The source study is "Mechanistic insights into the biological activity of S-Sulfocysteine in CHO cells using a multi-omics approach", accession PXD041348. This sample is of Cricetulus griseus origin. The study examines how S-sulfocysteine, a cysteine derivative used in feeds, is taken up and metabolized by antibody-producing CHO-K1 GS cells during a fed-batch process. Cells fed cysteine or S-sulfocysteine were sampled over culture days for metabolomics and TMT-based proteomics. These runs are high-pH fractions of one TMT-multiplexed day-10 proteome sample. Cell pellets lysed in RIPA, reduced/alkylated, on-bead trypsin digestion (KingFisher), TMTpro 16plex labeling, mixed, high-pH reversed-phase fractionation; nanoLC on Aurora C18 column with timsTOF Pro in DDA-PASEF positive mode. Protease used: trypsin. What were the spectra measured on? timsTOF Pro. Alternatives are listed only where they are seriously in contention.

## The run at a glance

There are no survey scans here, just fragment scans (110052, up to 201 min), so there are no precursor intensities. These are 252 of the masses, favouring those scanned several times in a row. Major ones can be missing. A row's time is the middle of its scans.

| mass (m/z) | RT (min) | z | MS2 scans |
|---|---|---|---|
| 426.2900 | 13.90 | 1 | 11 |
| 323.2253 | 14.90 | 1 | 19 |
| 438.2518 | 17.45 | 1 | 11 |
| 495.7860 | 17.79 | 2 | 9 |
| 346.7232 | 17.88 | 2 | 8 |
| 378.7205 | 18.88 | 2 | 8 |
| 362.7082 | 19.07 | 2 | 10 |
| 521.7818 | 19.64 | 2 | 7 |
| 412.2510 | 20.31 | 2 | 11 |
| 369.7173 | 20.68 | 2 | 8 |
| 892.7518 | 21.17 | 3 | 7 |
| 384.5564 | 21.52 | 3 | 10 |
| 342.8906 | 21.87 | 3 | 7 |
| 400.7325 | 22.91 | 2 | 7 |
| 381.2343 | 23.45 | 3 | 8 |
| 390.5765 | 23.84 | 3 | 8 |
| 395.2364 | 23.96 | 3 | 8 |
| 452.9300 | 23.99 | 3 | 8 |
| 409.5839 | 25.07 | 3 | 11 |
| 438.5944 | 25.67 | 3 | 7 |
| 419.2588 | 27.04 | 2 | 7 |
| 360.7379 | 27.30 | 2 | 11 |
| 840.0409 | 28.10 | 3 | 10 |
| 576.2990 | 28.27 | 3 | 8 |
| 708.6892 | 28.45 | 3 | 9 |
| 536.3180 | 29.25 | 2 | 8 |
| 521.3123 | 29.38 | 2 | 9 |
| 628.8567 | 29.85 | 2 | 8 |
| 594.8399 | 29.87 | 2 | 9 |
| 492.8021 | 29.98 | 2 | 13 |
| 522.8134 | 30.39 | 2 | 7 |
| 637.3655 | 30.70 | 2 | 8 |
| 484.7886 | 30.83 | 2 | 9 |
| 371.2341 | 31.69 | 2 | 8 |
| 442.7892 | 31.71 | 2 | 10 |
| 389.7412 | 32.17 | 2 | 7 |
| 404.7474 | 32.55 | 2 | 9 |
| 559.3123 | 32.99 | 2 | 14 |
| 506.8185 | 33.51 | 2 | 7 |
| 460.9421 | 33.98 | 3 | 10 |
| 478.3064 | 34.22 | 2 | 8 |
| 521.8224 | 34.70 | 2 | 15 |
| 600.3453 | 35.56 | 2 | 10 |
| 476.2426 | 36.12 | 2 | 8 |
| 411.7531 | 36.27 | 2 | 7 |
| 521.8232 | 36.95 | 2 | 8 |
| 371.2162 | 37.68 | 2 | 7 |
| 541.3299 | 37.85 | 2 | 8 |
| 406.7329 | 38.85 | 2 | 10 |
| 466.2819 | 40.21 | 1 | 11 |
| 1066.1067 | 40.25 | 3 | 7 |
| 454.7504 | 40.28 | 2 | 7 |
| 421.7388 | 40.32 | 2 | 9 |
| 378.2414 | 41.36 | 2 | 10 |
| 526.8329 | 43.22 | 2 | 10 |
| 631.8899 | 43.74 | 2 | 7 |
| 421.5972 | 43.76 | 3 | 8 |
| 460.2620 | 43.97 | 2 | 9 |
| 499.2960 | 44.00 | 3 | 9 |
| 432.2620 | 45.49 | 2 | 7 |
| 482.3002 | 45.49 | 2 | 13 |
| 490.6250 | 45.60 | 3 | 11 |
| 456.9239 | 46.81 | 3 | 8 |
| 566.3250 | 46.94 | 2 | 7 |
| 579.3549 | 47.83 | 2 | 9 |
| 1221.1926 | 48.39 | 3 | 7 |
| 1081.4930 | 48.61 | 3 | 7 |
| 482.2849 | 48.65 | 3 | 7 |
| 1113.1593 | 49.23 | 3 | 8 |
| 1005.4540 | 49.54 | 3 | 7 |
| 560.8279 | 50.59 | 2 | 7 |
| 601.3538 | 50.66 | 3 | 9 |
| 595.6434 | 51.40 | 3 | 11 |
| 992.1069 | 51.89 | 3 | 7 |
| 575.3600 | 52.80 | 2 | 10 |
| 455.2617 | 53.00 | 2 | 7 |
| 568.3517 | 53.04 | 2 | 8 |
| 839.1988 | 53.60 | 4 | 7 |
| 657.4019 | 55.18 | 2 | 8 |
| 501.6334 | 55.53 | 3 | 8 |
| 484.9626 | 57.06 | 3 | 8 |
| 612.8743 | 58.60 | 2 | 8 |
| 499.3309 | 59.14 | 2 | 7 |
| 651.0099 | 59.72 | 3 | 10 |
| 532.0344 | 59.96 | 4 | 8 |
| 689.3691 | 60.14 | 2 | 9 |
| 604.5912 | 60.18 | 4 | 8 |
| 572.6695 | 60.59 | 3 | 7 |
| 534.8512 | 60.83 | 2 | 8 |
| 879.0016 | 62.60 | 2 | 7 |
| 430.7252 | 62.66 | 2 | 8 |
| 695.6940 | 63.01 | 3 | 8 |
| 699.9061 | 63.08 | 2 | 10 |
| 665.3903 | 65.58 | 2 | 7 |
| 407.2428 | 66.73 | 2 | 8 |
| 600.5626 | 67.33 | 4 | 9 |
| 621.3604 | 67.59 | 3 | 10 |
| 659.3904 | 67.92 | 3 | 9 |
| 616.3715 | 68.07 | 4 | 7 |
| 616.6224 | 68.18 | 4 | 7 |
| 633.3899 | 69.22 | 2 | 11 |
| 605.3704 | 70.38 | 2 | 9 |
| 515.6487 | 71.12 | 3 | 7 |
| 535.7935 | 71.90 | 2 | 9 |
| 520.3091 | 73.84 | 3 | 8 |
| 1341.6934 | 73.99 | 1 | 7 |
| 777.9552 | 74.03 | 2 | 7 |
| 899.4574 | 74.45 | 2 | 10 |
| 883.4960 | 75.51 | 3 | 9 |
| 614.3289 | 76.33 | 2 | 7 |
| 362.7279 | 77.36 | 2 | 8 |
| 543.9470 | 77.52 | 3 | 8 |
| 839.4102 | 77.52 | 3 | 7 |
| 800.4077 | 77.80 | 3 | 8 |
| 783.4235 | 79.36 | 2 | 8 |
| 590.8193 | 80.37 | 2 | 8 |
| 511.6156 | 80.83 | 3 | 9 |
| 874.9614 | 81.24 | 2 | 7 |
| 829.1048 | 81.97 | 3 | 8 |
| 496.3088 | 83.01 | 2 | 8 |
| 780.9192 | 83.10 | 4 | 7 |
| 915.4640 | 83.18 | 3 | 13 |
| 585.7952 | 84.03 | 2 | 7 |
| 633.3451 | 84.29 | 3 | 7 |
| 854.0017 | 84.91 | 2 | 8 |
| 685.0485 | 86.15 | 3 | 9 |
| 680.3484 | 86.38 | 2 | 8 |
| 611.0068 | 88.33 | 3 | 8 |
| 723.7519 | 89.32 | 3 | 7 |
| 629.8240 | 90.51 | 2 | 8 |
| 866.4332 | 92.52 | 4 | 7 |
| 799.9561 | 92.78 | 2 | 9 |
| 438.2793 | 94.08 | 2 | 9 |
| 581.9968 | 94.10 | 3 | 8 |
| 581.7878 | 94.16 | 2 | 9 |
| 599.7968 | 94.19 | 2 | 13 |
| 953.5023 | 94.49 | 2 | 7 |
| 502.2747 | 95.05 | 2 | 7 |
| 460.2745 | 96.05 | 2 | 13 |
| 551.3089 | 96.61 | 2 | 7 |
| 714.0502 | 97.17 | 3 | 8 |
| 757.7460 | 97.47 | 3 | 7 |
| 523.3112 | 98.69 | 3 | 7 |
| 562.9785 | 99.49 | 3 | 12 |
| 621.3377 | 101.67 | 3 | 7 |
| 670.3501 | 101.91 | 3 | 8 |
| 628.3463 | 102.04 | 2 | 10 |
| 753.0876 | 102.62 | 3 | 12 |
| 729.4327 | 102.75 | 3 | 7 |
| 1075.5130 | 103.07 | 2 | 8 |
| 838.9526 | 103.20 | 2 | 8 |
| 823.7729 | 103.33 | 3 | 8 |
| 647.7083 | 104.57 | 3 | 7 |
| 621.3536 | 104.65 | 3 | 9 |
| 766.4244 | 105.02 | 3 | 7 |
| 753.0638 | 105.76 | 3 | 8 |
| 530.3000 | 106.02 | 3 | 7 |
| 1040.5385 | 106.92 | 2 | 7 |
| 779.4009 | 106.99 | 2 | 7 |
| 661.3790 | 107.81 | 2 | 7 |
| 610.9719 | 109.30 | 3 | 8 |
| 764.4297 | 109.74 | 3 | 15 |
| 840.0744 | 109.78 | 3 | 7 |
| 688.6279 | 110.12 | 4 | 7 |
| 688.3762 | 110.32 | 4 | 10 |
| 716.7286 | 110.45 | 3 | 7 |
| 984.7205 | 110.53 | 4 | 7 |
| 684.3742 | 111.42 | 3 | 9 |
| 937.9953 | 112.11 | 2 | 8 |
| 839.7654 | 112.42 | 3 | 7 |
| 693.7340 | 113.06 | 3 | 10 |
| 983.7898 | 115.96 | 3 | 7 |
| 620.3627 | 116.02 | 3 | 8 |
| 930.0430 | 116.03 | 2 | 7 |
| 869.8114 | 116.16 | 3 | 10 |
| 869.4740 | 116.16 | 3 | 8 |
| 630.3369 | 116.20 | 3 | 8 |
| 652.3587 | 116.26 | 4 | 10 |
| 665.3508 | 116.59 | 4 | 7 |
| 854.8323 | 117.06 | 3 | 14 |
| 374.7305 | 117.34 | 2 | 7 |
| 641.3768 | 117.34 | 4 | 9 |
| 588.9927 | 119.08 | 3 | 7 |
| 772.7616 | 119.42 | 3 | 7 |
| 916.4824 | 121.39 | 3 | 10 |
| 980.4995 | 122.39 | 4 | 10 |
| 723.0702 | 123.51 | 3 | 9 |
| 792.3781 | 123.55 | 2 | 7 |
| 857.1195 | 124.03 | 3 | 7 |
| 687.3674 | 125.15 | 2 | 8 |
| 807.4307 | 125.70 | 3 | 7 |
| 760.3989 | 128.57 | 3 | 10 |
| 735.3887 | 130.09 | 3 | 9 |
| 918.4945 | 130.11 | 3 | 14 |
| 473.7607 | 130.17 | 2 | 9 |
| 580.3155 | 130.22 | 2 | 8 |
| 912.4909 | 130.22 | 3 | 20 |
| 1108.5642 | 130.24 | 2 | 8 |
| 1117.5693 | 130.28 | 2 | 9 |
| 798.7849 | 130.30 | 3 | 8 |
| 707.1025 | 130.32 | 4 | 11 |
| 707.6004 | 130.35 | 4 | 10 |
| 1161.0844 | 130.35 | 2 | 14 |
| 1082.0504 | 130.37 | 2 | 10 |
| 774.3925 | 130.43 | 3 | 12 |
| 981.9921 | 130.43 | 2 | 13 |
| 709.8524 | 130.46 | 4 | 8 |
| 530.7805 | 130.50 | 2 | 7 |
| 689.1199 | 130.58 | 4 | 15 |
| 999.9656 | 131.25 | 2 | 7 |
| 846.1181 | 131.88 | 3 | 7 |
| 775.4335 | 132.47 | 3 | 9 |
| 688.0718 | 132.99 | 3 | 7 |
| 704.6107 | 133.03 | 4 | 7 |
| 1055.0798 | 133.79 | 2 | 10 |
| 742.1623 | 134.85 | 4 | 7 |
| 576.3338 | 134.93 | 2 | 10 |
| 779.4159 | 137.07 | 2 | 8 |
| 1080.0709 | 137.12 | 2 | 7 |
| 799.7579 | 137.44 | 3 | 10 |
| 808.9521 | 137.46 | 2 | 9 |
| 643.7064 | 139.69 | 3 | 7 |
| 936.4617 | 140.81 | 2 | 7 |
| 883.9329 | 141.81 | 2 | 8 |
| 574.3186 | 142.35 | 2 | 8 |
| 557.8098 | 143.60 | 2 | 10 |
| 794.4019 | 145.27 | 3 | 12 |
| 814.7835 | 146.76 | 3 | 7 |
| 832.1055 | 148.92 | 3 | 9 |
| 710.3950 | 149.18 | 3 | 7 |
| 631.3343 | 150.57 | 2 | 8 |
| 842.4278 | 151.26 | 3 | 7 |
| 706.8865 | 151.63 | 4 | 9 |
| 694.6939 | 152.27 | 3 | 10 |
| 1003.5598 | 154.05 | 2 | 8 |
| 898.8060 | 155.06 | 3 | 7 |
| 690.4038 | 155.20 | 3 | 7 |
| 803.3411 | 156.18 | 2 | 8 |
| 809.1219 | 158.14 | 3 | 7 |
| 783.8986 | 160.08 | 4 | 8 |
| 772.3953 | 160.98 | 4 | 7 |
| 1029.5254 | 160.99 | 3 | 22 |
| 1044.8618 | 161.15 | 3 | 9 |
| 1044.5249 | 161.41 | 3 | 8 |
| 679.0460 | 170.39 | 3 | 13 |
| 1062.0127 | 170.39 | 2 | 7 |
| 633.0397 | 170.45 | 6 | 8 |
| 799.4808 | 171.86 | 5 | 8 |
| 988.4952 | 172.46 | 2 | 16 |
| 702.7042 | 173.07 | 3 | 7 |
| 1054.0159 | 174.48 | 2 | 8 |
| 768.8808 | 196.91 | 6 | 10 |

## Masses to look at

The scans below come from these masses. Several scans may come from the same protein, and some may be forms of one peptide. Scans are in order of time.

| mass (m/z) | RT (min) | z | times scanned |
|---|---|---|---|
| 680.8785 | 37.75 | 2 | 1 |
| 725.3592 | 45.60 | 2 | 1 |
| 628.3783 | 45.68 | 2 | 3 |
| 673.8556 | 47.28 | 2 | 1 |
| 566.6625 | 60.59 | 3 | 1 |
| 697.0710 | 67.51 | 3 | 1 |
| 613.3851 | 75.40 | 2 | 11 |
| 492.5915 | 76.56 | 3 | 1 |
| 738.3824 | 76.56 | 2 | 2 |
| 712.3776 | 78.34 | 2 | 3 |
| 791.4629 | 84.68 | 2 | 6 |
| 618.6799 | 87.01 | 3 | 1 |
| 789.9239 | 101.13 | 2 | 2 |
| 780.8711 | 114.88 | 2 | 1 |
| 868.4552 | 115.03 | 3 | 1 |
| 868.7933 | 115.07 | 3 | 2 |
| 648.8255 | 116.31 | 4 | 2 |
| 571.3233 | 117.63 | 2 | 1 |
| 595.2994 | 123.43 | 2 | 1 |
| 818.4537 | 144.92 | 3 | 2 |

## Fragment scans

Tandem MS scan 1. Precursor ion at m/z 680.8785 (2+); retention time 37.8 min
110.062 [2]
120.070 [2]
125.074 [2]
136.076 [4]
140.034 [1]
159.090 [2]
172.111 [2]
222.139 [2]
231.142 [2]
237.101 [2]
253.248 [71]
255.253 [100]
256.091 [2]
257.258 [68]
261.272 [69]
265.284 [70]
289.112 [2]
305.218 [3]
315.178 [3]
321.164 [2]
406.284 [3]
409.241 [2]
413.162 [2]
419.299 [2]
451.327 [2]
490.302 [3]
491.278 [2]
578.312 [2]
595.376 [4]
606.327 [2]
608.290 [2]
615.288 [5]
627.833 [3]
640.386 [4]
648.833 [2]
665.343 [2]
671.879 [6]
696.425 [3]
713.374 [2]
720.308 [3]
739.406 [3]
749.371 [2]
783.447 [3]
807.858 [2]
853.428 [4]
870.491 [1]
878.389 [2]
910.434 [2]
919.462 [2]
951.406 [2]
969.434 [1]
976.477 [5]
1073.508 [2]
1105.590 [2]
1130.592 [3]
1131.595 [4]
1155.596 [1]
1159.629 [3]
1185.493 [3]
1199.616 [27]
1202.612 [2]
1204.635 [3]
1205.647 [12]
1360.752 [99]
Ion assignments: 451.327 [y1 +K(+304.21)], 595.376 [y3 +SG], 696.425 [y4 +T], 783.447 [y5 +S], 870.491 [y6 +S], 491.278 [b2 +(+304.21)-AD], 578.312 [b3 +S], 665.343 [b4 +S], 853.428 [b6 +TS], 910.434 [b7 +G], 671.879 [prec-H2O^2], 1360.752 [prec], 305.218 [cleaved tag]
Leading candidate: (+304.21)-ADSSTSGK(+304.21) [fairly confident, 90%]

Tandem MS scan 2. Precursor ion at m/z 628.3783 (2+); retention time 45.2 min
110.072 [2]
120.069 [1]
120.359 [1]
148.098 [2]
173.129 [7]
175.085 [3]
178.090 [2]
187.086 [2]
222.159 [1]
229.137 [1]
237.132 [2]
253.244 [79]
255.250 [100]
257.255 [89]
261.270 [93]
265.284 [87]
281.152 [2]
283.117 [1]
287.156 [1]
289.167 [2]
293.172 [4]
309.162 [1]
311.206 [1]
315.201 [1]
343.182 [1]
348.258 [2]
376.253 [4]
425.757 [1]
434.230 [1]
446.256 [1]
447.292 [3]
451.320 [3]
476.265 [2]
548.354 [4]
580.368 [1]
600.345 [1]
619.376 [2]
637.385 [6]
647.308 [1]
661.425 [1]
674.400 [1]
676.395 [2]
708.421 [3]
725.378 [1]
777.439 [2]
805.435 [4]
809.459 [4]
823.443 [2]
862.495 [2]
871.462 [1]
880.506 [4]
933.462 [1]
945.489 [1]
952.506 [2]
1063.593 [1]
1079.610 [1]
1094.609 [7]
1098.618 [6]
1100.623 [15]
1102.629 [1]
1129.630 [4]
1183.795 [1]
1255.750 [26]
Ion assignments: 451.320 [y1 +K(+304.21)], 580.368 [y2 +E], 637.385 [y3 +G], 708.421 [y4 +A], 809.459 [y5 +T], 880.506 [y6 +A], 376.253 [b1 +(+304.21)-A], 447.292 [b2 +A], 619.376 [b4 +TA], 676.395 [b5 +G], 805.435 [b6 +E], 862.495 [y6-H2O], 348.258 [a1], 777.439 [a6], 1255.750 [prec]
Leading candidate: (+304.21)-AATAGEK(+304.21) [fairly confident, 90%]

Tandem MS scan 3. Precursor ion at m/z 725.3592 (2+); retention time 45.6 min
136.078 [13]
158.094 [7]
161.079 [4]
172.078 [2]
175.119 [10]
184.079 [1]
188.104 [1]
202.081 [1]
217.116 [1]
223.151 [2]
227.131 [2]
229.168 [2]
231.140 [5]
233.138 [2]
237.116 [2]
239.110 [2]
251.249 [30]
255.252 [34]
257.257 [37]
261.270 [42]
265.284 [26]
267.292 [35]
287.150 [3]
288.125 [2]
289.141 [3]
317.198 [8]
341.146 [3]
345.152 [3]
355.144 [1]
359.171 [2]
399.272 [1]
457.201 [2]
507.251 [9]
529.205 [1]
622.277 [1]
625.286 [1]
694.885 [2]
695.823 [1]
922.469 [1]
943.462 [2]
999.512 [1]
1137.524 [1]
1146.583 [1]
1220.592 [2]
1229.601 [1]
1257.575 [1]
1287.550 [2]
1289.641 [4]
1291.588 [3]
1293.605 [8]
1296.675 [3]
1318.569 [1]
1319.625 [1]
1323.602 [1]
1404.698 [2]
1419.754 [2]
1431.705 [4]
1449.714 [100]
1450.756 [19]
Ion assignments: 175.119 [y1 +R], 507.251 [y5], 622.277 [y6 +D], 943.462 [b6], 158.094 [y1-NH3], 1257.575 [b10-H2O], 1449.714 [prec], 136.078 [immonium Y]
Leading candidate: (+304.21)-SYSVSDGSTSR [tentative, 45%]

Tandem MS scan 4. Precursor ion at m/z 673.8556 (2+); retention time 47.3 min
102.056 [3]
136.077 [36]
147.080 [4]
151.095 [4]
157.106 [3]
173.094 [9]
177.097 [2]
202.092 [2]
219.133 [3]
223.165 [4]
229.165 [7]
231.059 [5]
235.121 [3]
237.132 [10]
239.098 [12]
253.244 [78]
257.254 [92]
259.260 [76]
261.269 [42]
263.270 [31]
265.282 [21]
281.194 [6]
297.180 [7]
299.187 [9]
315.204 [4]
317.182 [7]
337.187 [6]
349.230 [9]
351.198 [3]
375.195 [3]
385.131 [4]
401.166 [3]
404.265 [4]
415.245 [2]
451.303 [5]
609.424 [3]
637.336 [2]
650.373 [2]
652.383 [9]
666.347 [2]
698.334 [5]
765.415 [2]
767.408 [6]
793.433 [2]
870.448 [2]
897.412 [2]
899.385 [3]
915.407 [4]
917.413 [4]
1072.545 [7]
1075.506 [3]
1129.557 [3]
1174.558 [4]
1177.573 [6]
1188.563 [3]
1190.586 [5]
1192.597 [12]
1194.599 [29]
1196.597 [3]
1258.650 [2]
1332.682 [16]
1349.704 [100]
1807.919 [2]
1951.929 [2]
Ion assignments: -
Leading candidate: no peptide assigned

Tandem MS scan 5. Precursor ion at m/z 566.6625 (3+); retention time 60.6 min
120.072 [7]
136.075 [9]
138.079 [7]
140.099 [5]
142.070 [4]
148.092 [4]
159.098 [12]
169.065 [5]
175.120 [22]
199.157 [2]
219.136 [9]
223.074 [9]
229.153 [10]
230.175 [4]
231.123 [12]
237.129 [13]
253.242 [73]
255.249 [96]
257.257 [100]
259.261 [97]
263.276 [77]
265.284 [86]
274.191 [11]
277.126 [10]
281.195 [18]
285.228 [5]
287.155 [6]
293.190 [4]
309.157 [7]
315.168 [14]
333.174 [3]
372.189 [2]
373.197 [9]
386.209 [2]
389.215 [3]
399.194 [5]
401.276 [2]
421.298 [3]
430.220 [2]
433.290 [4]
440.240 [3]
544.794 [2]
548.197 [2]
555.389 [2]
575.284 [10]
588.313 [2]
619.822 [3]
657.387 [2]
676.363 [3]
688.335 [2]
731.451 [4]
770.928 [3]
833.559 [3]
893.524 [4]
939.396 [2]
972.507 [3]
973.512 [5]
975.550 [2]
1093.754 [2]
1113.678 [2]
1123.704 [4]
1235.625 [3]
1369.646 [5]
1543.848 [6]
Ion assignments: 175.120 [y1 +R], 274.191 [y2 +V], 389.215 [y3 +D], 575.284 [y5 +AD], 1123.704 [b5], 372.189 [y3-NH3]
Leading candidate: (+304.21)-K(+304.21)ATVDADDVR [fairly confident, 90%]

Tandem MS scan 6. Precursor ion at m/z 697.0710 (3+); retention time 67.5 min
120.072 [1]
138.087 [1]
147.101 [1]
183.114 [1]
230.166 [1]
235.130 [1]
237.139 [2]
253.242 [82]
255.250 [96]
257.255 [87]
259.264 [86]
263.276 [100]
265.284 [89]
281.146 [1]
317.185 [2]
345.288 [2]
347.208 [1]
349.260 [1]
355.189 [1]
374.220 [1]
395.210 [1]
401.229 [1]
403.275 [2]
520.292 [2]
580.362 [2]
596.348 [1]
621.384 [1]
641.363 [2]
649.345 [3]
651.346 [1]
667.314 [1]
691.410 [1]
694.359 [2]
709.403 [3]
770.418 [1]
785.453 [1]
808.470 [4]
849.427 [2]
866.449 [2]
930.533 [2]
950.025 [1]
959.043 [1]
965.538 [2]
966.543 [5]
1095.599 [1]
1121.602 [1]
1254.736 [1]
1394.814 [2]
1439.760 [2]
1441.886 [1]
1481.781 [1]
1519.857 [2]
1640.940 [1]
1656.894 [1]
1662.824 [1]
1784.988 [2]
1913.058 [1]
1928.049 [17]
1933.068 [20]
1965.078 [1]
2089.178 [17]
Ion assignments: 580.362 [y2 +EK(+304.21)], 709.403 [y3 +E], 808.470 [y4 +V], 785.453 [y8^2], 1640.940 [y9 +A], 649.345 [b4], 849.427 [b6 +AE], 641.363 [b7^2 +K(+304.21)]
Leading candidate: (+304.21)-GSAEAEK(+304.21)VEEK(+304.21) [fairly confident, 90%]

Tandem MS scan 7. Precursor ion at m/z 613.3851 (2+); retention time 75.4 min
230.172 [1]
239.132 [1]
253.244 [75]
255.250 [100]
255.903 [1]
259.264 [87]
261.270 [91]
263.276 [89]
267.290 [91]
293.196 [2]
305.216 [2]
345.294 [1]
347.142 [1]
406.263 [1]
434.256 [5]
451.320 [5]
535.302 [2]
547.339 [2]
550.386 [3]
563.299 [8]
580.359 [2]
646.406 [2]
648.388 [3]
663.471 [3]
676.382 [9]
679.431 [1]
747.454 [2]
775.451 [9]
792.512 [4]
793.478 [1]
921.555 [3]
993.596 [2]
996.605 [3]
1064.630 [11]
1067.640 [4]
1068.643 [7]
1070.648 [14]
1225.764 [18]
Ion assignments: -
Leading candidate: no reliable match

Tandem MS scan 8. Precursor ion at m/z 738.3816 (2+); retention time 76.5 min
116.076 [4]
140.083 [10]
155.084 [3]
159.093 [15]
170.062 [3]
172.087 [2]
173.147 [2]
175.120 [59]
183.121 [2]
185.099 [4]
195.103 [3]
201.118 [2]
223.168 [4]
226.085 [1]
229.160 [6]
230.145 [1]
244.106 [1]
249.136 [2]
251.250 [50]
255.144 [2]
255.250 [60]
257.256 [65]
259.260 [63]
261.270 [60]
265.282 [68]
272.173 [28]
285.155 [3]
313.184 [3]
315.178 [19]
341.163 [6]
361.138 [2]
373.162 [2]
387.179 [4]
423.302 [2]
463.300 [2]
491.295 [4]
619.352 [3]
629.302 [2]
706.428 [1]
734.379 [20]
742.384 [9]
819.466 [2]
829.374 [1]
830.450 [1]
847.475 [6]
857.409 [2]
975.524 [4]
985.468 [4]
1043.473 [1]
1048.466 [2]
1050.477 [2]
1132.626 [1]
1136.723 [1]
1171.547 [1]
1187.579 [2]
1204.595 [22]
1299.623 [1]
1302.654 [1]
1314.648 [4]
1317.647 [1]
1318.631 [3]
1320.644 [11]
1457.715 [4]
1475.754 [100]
Ion assignments: 175.120 [y1 +R], 272.173 [y2 +P], 629.302 [y5 +QND], 742.384 [y6 +I], 857.409 [y7 +D], 985.468 [y8 +Q], 491.295 [b1 +(+304.21)-W], 619.352 [b2 +Q], 734.379 [b3 +D], 847.475 [b4 +I], 975.524 [b5 +Q], 1204.595 [b7 +ND], 255.144 [y2-NH3], 830.450 [b4-NH3], 1187.579 [b7-NH3], 463.300 [a1], 819.466 [a4], 1475.754 [prec], 159.093 [immonium W]
Leading candidate: (+304.21)-WQDIQNDPR [confident, 99%]

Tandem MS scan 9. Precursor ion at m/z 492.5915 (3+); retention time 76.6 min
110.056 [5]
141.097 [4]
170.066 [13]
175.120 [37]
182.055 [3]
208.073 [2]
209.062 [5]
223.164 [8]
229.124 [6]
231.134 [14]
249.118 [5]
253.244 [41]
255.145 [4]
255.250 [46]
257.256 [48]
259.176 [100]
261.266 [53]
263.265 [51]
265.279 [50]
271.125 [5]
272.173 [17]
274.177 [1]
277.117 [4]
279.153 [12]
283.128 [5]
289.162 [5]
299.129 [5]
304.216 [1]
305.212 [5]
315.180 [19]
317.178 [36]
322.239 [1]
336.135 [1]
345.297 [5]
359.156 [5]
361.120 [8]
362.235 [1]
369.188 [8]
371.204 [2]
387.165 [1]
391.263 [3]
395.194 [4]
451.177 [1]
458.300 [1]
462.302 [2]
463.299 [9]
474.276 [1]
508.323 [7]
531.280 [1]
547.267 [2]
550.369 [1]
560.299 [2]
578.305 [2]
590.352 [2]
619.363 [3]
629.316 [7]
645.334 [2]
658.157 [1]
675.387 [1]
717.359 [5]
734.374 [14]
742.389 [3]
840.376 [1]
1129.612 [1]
The same neutral mass as scan 8, in a different charge state and at about the same time. Shared peaks include scan 8's y1, y2 and y6.
Ion assignments: 175.120 [y1 +R], 272.173 [y2 +P], 742.389 [y6], 255.145 [y2-NH3], 369.188 [y3-H2O], 717.359 [b3-NH3], 463.299 [a1]
Leading candidate: (+304.21)-WQDIQNDPR [fairly confident, 90%]

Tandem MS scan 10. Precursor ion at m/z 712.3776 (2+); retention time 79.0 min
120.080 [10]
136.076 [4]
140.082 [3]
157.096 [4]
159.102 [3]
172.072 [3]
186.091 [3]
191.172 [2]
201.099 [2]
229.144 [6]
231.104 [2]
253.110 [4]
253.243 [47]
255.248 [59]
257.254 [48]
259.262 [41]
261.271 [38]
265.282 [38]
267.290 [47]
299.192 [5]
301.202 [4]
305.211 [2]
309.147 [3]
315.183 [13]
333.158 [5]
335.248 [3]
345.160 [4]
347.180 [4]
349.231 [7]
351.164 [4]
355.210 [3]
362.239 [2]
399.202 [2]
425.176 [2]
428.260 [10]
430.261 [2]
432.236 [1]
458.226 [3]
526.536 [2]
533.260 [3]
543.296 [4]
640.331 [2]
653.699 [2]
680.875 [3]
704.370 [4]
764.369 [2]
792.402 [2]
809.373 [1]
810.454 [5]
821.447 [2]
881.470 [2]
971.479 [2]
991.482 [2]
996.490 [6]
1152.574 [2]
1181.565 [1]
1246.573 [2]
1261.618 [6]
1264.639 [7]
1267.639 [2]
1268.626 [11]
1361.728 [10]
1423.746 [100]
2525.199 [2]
Ion assignments: 428.260 [y4], 543.296 [y5 +D], 991.482 [y9], 362.239 [b1 +(+304.21)-G], 881.470 [b6], 996.490 [b7 +D], 1152.574 [b9 +GV], 1423.746 [prec], 120.080 [immonium F], 305.211 [cleaved tag]
Leading candidate: (+304.21)-GAETFADGVPR [doubtful, 35%]

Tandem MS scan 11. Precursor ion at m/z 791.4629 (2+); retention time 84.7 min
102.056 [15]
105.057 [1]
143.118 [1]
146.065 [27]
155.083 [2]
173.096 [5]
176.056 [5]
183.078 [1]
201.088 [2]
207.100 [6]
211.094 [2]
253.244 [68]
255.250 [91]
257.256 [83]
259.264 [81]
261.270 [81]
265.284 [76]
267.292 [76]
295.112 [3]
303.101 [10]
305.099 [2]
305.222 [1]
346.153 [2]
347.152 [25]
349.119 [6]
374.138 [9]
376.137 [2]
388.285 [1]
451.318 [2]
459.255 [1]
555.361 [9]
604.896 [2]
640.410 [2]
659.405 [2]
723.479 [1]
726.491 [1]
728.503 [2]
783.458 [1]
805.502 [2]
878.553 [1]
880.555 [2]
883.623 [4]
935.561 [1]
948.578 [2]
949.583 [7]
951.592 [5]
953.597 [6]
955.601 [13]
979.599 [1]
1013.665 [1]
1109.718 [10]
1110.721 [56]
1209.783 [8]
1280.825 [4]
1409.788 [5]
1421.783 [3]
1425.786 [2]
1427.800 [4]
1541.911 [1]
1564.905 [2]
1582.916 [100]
Ion assignments: 451.318 [y1 +K(+304.21)], 883.623 [y2 +K(+304.21)], 1109.718 [y4 +PE], 555.361 [y4^2], 604.896 [y5^2 +V], 640.410 [y6^2 +A], 303.101 [b2 +(+42.01)-ME], 374.138 [b3 +A], 146.065 [a1], 102.056 [immonium E]
Leading candidate: (+42.01)-MEAVPEK(+304.21)K(+304.21) [fairly confident, 90%]

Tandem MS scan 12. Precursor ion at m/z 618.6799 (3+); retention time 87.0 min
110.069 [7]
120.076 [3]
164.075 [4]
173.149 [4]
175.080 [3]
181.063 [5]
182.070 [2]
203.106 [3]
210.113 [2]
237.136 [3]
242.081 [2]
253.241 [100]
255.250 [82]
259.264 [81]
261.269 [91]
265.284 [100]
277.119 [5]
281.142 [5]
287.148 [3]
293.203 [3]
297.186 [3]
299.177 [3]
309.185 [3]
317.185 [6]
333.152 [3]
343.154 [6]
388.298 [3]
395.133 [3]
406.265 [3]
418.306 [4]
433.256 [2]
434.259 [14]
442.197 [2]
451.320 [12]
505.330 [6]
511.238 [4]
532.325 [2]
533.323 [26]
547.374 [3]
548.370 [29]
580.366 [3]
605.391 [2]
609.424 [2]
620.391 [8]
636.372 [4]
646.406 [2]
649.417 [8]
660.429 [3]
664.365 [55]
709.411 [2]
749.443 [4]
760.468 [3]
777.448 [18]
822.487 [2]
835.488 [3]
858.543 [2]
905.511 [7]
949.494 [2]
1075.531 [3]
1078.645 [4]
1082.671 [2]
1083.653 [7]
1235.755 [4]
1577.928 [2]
Ion assignments: 451.320 [y1 +K(+304.21)], 548.370 [y2 +P], 649.417 [y3 +T], 835.488 [y5 +GE], 434.259 [b1 +(+304.21)-E], 533.323 [b2 +V], 664.365 [b3 +M], 777.448 [b4 +L], 905.511 [b5 +Q], 406.265 [a1], 505.330 [a2], 636.372 [a3]
Leading candidate: (+304.21)-EVMLQNGETPK(+304.21) [confident, 99%]

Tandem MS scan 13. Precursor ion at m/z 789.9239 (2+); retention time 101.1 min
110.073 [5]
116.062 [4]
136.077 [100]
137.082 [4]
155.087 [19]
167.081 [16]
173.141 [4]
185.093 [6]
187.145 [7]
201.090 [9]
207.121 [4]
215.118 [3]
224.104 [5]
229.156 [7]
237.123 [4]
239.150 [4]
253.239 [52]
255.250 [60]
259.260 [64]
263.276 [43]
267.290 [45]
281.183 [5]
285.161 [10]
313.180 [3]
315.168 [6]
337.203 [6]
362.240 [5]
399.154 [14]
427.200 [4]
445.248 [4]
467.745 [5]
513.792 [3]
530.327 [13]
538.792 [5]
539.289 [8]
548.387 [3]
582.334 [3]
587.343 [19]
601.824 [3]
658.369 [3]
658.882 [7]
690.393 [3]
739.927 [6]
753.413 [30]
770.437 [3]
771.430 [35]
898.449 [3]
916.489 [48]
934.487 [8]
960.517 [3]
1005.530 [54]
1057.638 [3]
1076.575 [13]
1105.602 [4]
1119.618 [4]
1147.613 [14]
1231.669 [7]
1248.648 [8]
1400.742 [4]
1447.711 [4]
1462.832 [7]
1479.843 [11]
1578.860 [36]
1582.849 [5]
Ion assignments: 362.240 [b1 +(+304.21)-G], 530.327 [b3 +PA], 587.343 [b4 +G], 771.430 [b6 +PS], 934.487 [b7 +Y], 1005.530 [b8 +A], 1076.575 [b9 +A], 1147.613 [b10 +A], 1248.648 [b11 +T], 201.090 [y2-NH3], 753.413 [b6-H2O], 916.489 [b7-H2O], 315.168 [int(AAAT)], 136.077 [immonium Y], 137.082 [immonium Y M+1]
Leading candidate: (+304.21)-GPAGPSYAAATLQA [confident, 99%]

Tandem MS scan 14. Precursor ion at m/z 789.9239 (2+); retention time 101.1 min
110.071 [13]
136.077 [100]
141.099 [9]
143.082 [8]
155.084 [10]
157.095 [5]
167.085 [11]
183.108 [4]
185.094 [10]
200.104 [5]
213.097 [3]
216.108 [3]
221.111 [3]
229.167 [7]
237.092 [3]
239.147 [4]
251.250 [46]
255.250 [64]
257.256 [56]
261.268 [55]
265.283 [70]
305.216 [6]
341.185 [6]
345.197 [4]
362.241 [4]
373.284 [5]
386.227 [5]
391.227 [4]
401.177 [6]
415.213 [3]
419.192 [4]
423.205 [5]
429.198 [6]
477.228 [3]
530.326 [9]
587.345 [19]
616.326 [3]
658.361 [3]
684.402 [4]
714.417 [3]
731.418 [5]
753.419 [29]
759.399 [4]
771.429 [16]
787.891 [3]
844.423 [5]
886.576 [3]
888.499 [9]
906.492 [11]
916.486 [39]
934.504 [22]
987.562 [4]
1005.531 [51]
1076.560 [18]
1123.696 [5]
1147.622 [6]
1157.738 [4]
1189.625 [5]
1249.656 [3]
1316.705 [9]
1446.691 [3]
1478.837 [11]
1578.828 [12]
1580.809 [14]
Same precursor as scan 13 and at about the same time. Recurring here: scan 13's b1, b3, b4, b6, b7, b8, b9 and b10.
Ion assignments: 362.241 [b1 +(+304.21)-G], 530.326 [b3 +PA], 587.345 [b4 +G], 684.402 [b5 +P], 771.429 [b6 +S], 934.504 [b7 +Y], 1005.531 [b8 +A], 1076.560 [b9 +A], 1147.622 [b10 +A], 200.104 [y2-H2O], 415.213 [y4-NH3], 753.419 [b6-H2O], 916.486 [b7-H2O], 419.192 [int(PSYA)], 136.077 [immonium Y], 305.216 [cleaved tag]
Leading candidate: (+304.21)-GPAGPSYAAATLQA [confident, 99%]

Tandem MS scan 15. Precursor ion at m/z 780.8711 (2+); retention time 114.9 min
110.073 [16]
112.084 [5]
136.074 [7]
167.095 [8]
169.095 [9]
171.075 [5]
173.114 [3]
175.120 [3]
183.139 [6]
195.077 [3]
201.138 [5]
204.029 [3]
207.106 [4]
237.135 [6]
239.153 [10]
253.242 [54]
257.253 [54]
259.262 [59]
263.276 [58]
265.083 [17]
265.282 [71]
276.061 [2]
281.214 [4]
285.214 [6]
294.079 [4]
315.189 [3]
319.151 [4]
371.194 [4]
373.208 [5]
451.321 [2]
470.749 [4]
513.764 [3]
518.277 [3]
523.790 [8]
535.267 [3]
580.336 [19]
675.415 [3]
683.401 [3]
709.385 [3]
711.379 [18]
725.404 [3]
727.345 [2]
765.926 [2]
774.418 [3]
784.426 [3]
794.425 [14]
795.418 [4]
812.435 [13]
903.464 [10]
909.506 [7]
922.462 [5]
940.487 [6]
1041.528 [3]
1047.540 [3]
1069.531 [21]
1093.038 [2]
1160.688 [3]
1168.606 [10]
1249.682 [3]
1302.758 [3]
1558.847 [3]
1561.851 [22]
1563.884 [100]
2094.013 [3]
Ion assignments: 294.079 [y2 +C(+57.02)D], 580.336 [b2 +(+304.21)-FQ], 711.379 [b3 +M], 812.435 [b4 +T], 940.487 [b5 +Q], 1069.531 [b6 +E], 1168.606 [b7 +V], 276.061 [y2-H2O], 794.425 [b4-H2O], 795.418 [b4-NH3], 922.462 [b5-H2O]
Leading candidate: (+304.21)-FQMTQEVVC(+57.02)D [confident, 99%]

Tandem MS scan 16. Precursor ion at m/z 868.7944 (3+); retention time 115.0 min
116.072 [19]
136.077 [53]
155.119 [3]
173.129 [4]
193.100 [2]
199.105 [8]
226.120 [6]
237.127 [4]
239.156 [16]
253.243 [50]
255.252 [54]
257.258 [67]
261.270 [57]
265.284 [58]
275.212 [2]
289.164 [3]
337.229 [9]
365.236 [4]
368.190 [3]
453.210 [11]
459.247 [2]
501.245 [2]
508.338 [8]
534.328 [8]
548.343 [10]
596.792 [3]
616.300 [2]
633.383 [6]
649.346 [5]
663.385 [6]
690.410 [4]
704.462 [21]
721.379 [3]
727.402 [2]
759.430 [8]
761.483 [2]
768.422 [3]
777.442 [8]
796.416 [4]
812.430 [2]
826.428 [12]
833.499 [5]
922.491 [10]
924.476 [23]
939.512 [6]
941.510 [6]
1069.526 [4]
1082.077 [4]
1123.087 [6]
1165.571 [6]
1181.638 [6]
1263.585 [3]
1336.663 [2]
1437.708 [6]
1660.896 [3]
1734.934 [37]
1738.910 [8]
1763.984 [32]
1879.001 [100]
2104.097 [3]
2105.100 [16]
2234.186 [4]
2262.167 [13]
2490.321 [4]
Ion assignments: 508.338 [y2 +GK(+304.21)], 704.462 [y4 +PV], 833.499 [y5 +E], 727.402 [y11^2], 649.346 [b4], 796.416 [b5 +F], 924.476 [b6 +Q], 768.422 [a5], 136.077 [immonium Y]
Leading candidate: (+304.21)-GADTFQPEEGLGYTEPVGK(+304.21) picked at isotope +1 [tentative, 45%]

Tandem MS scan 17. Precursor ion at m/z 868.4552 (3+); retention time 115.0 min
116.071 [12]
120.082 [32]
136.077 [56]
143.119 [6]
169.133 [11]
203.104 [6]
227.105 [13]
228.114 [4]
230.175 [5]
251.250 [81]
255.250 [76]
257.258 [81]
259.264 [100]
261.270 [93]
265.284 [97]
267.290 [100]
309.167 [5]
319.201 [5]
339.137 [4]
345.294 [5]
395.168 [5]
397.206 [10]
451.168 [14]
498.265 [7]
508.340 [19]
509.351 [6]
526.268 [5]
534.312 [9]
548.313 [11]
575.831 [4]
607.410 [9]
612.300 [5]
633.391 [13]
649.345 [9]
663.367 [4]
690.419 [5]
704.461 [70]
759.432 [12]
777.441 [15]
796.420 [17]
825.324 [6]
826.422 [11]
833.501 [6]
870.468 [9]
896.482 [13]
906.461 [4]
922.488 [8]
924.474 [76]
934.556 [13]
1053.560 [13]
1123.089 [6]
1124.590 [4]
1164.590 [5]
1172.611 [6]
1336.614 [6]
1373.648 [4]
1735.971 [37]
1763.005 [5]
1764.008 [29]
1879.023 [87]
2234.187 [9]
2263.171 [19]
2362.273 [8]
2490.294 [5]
Ion assignments: 508.340 [y2 +GK(+304.21)], 607.410 [y3 +V], 704.461 [y4 +P], 833.501 [y5 +E], 934.556 [y6 +T], 649.345 [b4], 796.420 [b5 +F], 924.474 [b6 +Q], 1336.614 [b10], 906.461 [b6-H2O], 896.482 [a6], 120.082 [immonium F], 136.077 [immonium Y]
Leading candidate: (+304.21)-GADTFQPEEGLGYTEPVGK(+304.21) [confident, 99%]

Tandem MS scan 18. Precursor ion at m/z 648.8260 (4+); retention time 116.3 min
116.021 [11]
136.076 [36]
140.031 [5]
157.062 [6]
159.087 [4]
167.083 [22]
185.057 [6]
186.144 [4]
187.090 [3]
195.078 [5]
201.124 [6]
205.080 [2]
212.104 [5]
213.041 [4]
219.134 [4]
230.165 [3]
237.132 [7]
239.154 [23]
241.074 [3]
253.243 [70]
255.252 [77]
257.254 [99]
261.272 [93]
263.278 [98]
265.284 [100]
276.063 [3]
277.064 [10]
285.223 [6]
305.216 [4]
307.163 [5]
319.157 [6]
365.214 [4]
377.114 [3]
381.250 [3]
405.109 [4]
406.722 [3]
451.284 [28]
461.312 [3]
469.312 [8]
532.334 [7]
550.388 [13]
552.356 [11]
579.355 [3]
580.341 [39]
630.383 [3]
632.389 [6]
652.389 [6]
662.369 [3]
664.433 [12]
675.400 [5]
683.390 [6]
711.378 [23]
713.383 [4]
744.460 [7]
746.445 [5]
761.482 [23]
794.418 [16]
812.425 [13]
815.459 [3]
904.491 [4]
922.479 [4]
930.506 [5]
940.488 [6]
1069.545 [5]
Relative to scan 15, this peptide measures about 1031.55 Da heavier. Recurring here: that scan's b2, b3, b4, b5 and b6.
Ion assignments: 550.388 [y2 +VK(+304.21)], 664.433 [y3 +N], 761.482 [y4 +P], 381.250 [y4^2], 580.341 [b2 +(+304.21)-FQ], 711.378 [b3 +M], 812.425 [b4 +T], 940.488 [b5 +Q], 1069.545 [b6 +E], 744.460 [y4-NH3], 904.491 [y5-NH3], 794.418 [b4-H2O], 922.479 [b5-H2O], 552.356 [a2], 683.390 [a3], 305.216 [cleaved tag]
Leading candidate: (+304.21)-FQMTQEVVC(+57.02)DEC(+57.02)PNVK(+304.21) [confident, 99%]

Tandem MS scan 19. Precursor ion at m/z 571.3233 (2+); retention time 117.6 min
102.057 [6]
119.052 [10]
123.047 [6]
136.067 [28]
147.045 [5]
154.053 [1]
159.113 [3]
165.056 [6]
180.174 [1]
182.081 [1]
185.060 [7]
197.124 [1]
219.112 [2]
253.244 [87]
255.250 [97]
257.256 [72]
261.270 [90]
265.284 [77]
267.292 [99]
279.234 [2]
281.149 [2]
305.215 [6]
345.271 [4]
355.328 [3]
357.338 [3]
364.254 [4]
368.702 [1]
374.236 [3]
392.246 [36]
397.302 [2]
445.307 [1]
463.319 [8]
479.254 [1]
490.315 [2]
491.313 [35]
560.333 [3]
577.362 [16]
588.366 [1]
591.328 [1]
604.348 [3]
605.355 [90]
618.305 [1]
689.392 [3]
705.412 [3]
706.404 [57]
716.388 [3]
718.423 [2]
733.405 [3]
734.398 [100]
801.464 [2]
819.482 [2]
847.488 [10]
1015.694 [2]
Ion assignments: 182.081 [y1 +Y], 392.246 [b1 +(+304.21)-S], 491.313 [b2 +V], 605.355 [b3 +N], 734.398 [b4 +E], 847.488 [b5 +L], 716.388 [b4-H2O], 364.254 [a1], 463.319 [a2], 577.362 [a3], 706.404 [a4], 819.482 [a5], 305.215 [cleaved tag]
Leading candidate: (+304.21)-SVNELIY [fairly confident, 95%]

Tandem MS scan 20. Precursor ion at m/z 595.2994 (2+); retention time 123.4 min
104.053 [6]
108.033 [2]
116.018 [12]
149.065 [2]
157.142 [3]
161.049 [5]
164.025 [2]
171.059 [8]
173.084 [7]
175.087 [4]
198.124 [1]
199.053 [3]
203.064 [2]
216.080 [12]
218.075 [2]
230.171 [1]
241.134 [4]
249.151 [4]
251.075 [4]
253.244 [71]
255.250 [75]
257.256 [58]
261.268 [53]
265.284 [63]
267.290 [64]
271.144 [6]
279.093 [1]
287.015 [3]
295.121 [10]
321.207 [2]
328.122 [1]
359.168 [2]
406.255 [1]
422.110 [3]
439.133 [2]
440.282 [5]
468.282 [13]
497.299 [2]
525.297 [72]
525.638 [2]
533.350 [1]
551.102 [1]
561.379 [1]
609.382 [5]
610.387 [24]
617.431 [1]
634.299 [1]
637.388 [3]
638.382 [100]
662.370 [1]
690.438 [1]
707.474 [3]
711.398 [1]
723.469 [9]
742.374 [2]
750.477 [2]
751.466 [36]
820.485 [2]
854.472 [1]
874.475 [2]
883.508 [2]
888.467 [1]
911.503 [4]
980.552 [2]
Ion assignments: 439.133 [y3 +C(+57.02)ME], 468.282 [b1 +(+304.21)-Y], 525.297 [b2 +G], 638.382 [b3 +I], 751.466 [b4 +I], 911.503 [b5 +C(+57.02)], 440.282 [a1], 497.299 [a2], 610.387 [a3], 723.469 [a4], 883.508 [a5], 104.053 [immonium M]
Leading candidate: (+304.21)-YGIIC(+57.02)ME [fairly confident, 85%]

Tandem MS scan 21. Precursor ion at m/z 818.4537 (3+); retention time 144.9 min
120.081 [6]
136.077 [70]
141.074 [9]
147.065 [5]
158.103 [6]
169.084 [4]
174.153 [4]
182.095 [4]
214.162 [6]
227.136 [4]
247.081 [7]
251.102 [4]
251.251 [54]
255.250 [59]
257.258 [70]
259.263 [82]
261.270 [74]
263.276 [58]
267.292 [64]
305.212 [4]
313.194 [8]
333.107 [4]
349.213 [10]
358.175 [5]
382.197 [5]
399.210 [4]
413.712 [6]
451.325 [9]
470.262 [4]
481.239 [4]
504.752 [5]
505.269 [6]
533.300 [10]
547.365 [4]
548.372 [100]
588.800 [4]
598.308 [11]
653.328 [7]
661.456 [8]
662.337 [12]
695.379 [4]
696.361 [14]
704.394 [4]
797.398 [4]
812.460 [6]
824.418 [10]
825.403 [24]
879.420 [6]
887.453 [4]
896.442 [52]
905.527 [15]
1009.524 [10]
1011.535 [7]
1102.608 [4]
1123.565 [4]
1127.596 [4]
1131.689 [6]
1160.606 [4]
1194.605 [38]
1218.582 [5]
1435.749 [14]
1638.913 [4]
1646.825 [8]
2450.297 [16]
Ion assignments: 451.325 [y1 +K(+304.21)], 548.372 [y2 +P], 661.456 [y3 +L], 905.527 [y5 +DE], 1131.689 [y7 +LL], 533.300 [b2 +(+304.21)-NN], 696.361 [b3 +Y], 825.403 [b4 +E], 896.442 [b5 +A], 1009.524 [b6 +L], 1123.565 [b7 +N], 1194.605 [b8 +A], 1435.749 [b10 +QL], 879.420 [b5-NH3], 1646.825 [b12-NH3], 812.460 [prec-H2O^3], 470.262 [int(QLLD)], 136.077 [immonium Y], 305.212 [cleaved tag]
Leading candidate: (+304.21)-NNYEALNAQLLDELPK(+304.21) [confident, 99%]

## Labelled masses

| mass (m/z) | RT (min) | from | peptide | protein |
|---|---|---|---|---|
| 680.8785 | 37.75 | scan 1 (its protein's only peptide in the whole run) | (+304.21)-ADSSTSGK(+304.21) | Btaf1 (rests on one peptide) |
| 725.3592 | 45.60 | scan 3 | (+304.21)-SYSVSDGSTSR (only a guess) | Chd4, if the peptide is right |
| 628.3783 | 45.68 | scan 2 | (+304.21)-AATAGEK(+304.21) | XRCC1 |
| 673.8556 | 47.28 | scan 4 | unlabelled | - |
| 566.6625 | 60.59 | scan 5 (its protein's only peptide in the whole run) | (+304.21)-K(+304.21)ATVDADDVR | Taf9 (rests on one peptide) |
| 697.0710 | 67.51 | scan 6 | (+304.21)-GSAEAEK(+304.21)VEEK(+304.21) | Chd4 |
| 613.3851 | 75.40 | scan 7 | unlabelled | - |
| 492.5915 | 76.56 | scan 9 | (+304.21)-WQDIQNDPR | Chd4 |
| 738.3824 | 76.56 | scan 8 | (+304.21)-WQDIQNDPR | Chd4 |
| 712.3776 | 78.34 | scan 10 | (+304.21)-GAETFADGVPR (only a guess) | Chd4, if the peptide is right |
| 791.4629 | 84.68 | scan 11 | (+42.01)-MEAVPEK(+304.21)K(+304.21) | Rpl7 |
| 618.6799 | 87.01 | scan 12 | (+304.21)-EVMLQNGETPK(+304.21) | Chd4 |
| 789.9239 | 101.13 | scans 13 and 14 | (+304.21)-GPAGPSYAAATLQA | XRCC1 |
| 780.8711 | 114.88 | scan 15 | (+304.21)-FQMTQEVVC(+57.02)D | DnaJ homolog subfamily B member 11 (G3HYG7) |
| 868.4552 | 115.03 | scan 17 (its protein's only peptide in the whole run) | (+304.21)-GADTFQPEEGLGYTEPVGK(+304.21) | DNA-directed RNA polymerase I subunit RPA34 (A0A8C2N2E4) (rests on one peptide) |
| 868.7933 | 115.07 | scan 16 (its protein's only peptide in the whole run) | (+304.21)-GADTFQPEEGLGYTEPVGK(+304.21) picked at isotope +1 (only a guess) | DNA-directed RNA polymerase I subunit RPA34 (A0A8C2N2E4), if the peptide is right (rests on one peptide) |
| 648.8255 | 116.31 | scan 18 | (+304.21)-FQMTQEVVC(+57.02)DEC(+57.02)PNVK(+304.21) | DnaJ homolog subfamily B member 11 (G3HYG7) |
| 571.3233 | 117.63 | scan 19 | (+304.21)-SVNELIY | Rpl7 |
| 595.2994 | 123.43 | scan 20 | (+304.21)-YGIIC(+57.02)ME | Rpl7 |
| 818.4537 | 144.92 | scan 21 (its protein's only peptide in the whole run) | (+304.21)-NNYEALNAQLLDELPK(+304.21) | Dynamin-binding protein (A0A8C2QCR3) (rests on one peptide) |

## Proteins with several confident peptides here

- Scans 2, 13 and 14: 2 peptides of DNA repair protein XRCC1 (XRCC1, O54935). These scans cover residues 35-41 and 209-222 of its 633 residues.
- Scans 6, 8, 9 and 12: 3 peptides of Chromodomain-helicase-DNA-binding protein 4 (Chd4, A0A9J7GE95). These scans cover residues 1679-1689, 1713-1723 and 1791-1799 of its 1954 residues. Scans 3 and 10 may belong here too.
- Scans 11, 19 and 20: 3 peptides of Large ribosomal subunit protein uL30 (Rpl7, A0A8C2QMC9). These scans cover residues 1-8, 149-155 and 182-188 of its 248 residues.
- Scans 15 and 18: 2 peptides of DnaJ homolog subfamily B member 11 (I79_016100, G3HYG7). These scans cover residues 186-201 of its 359 residues.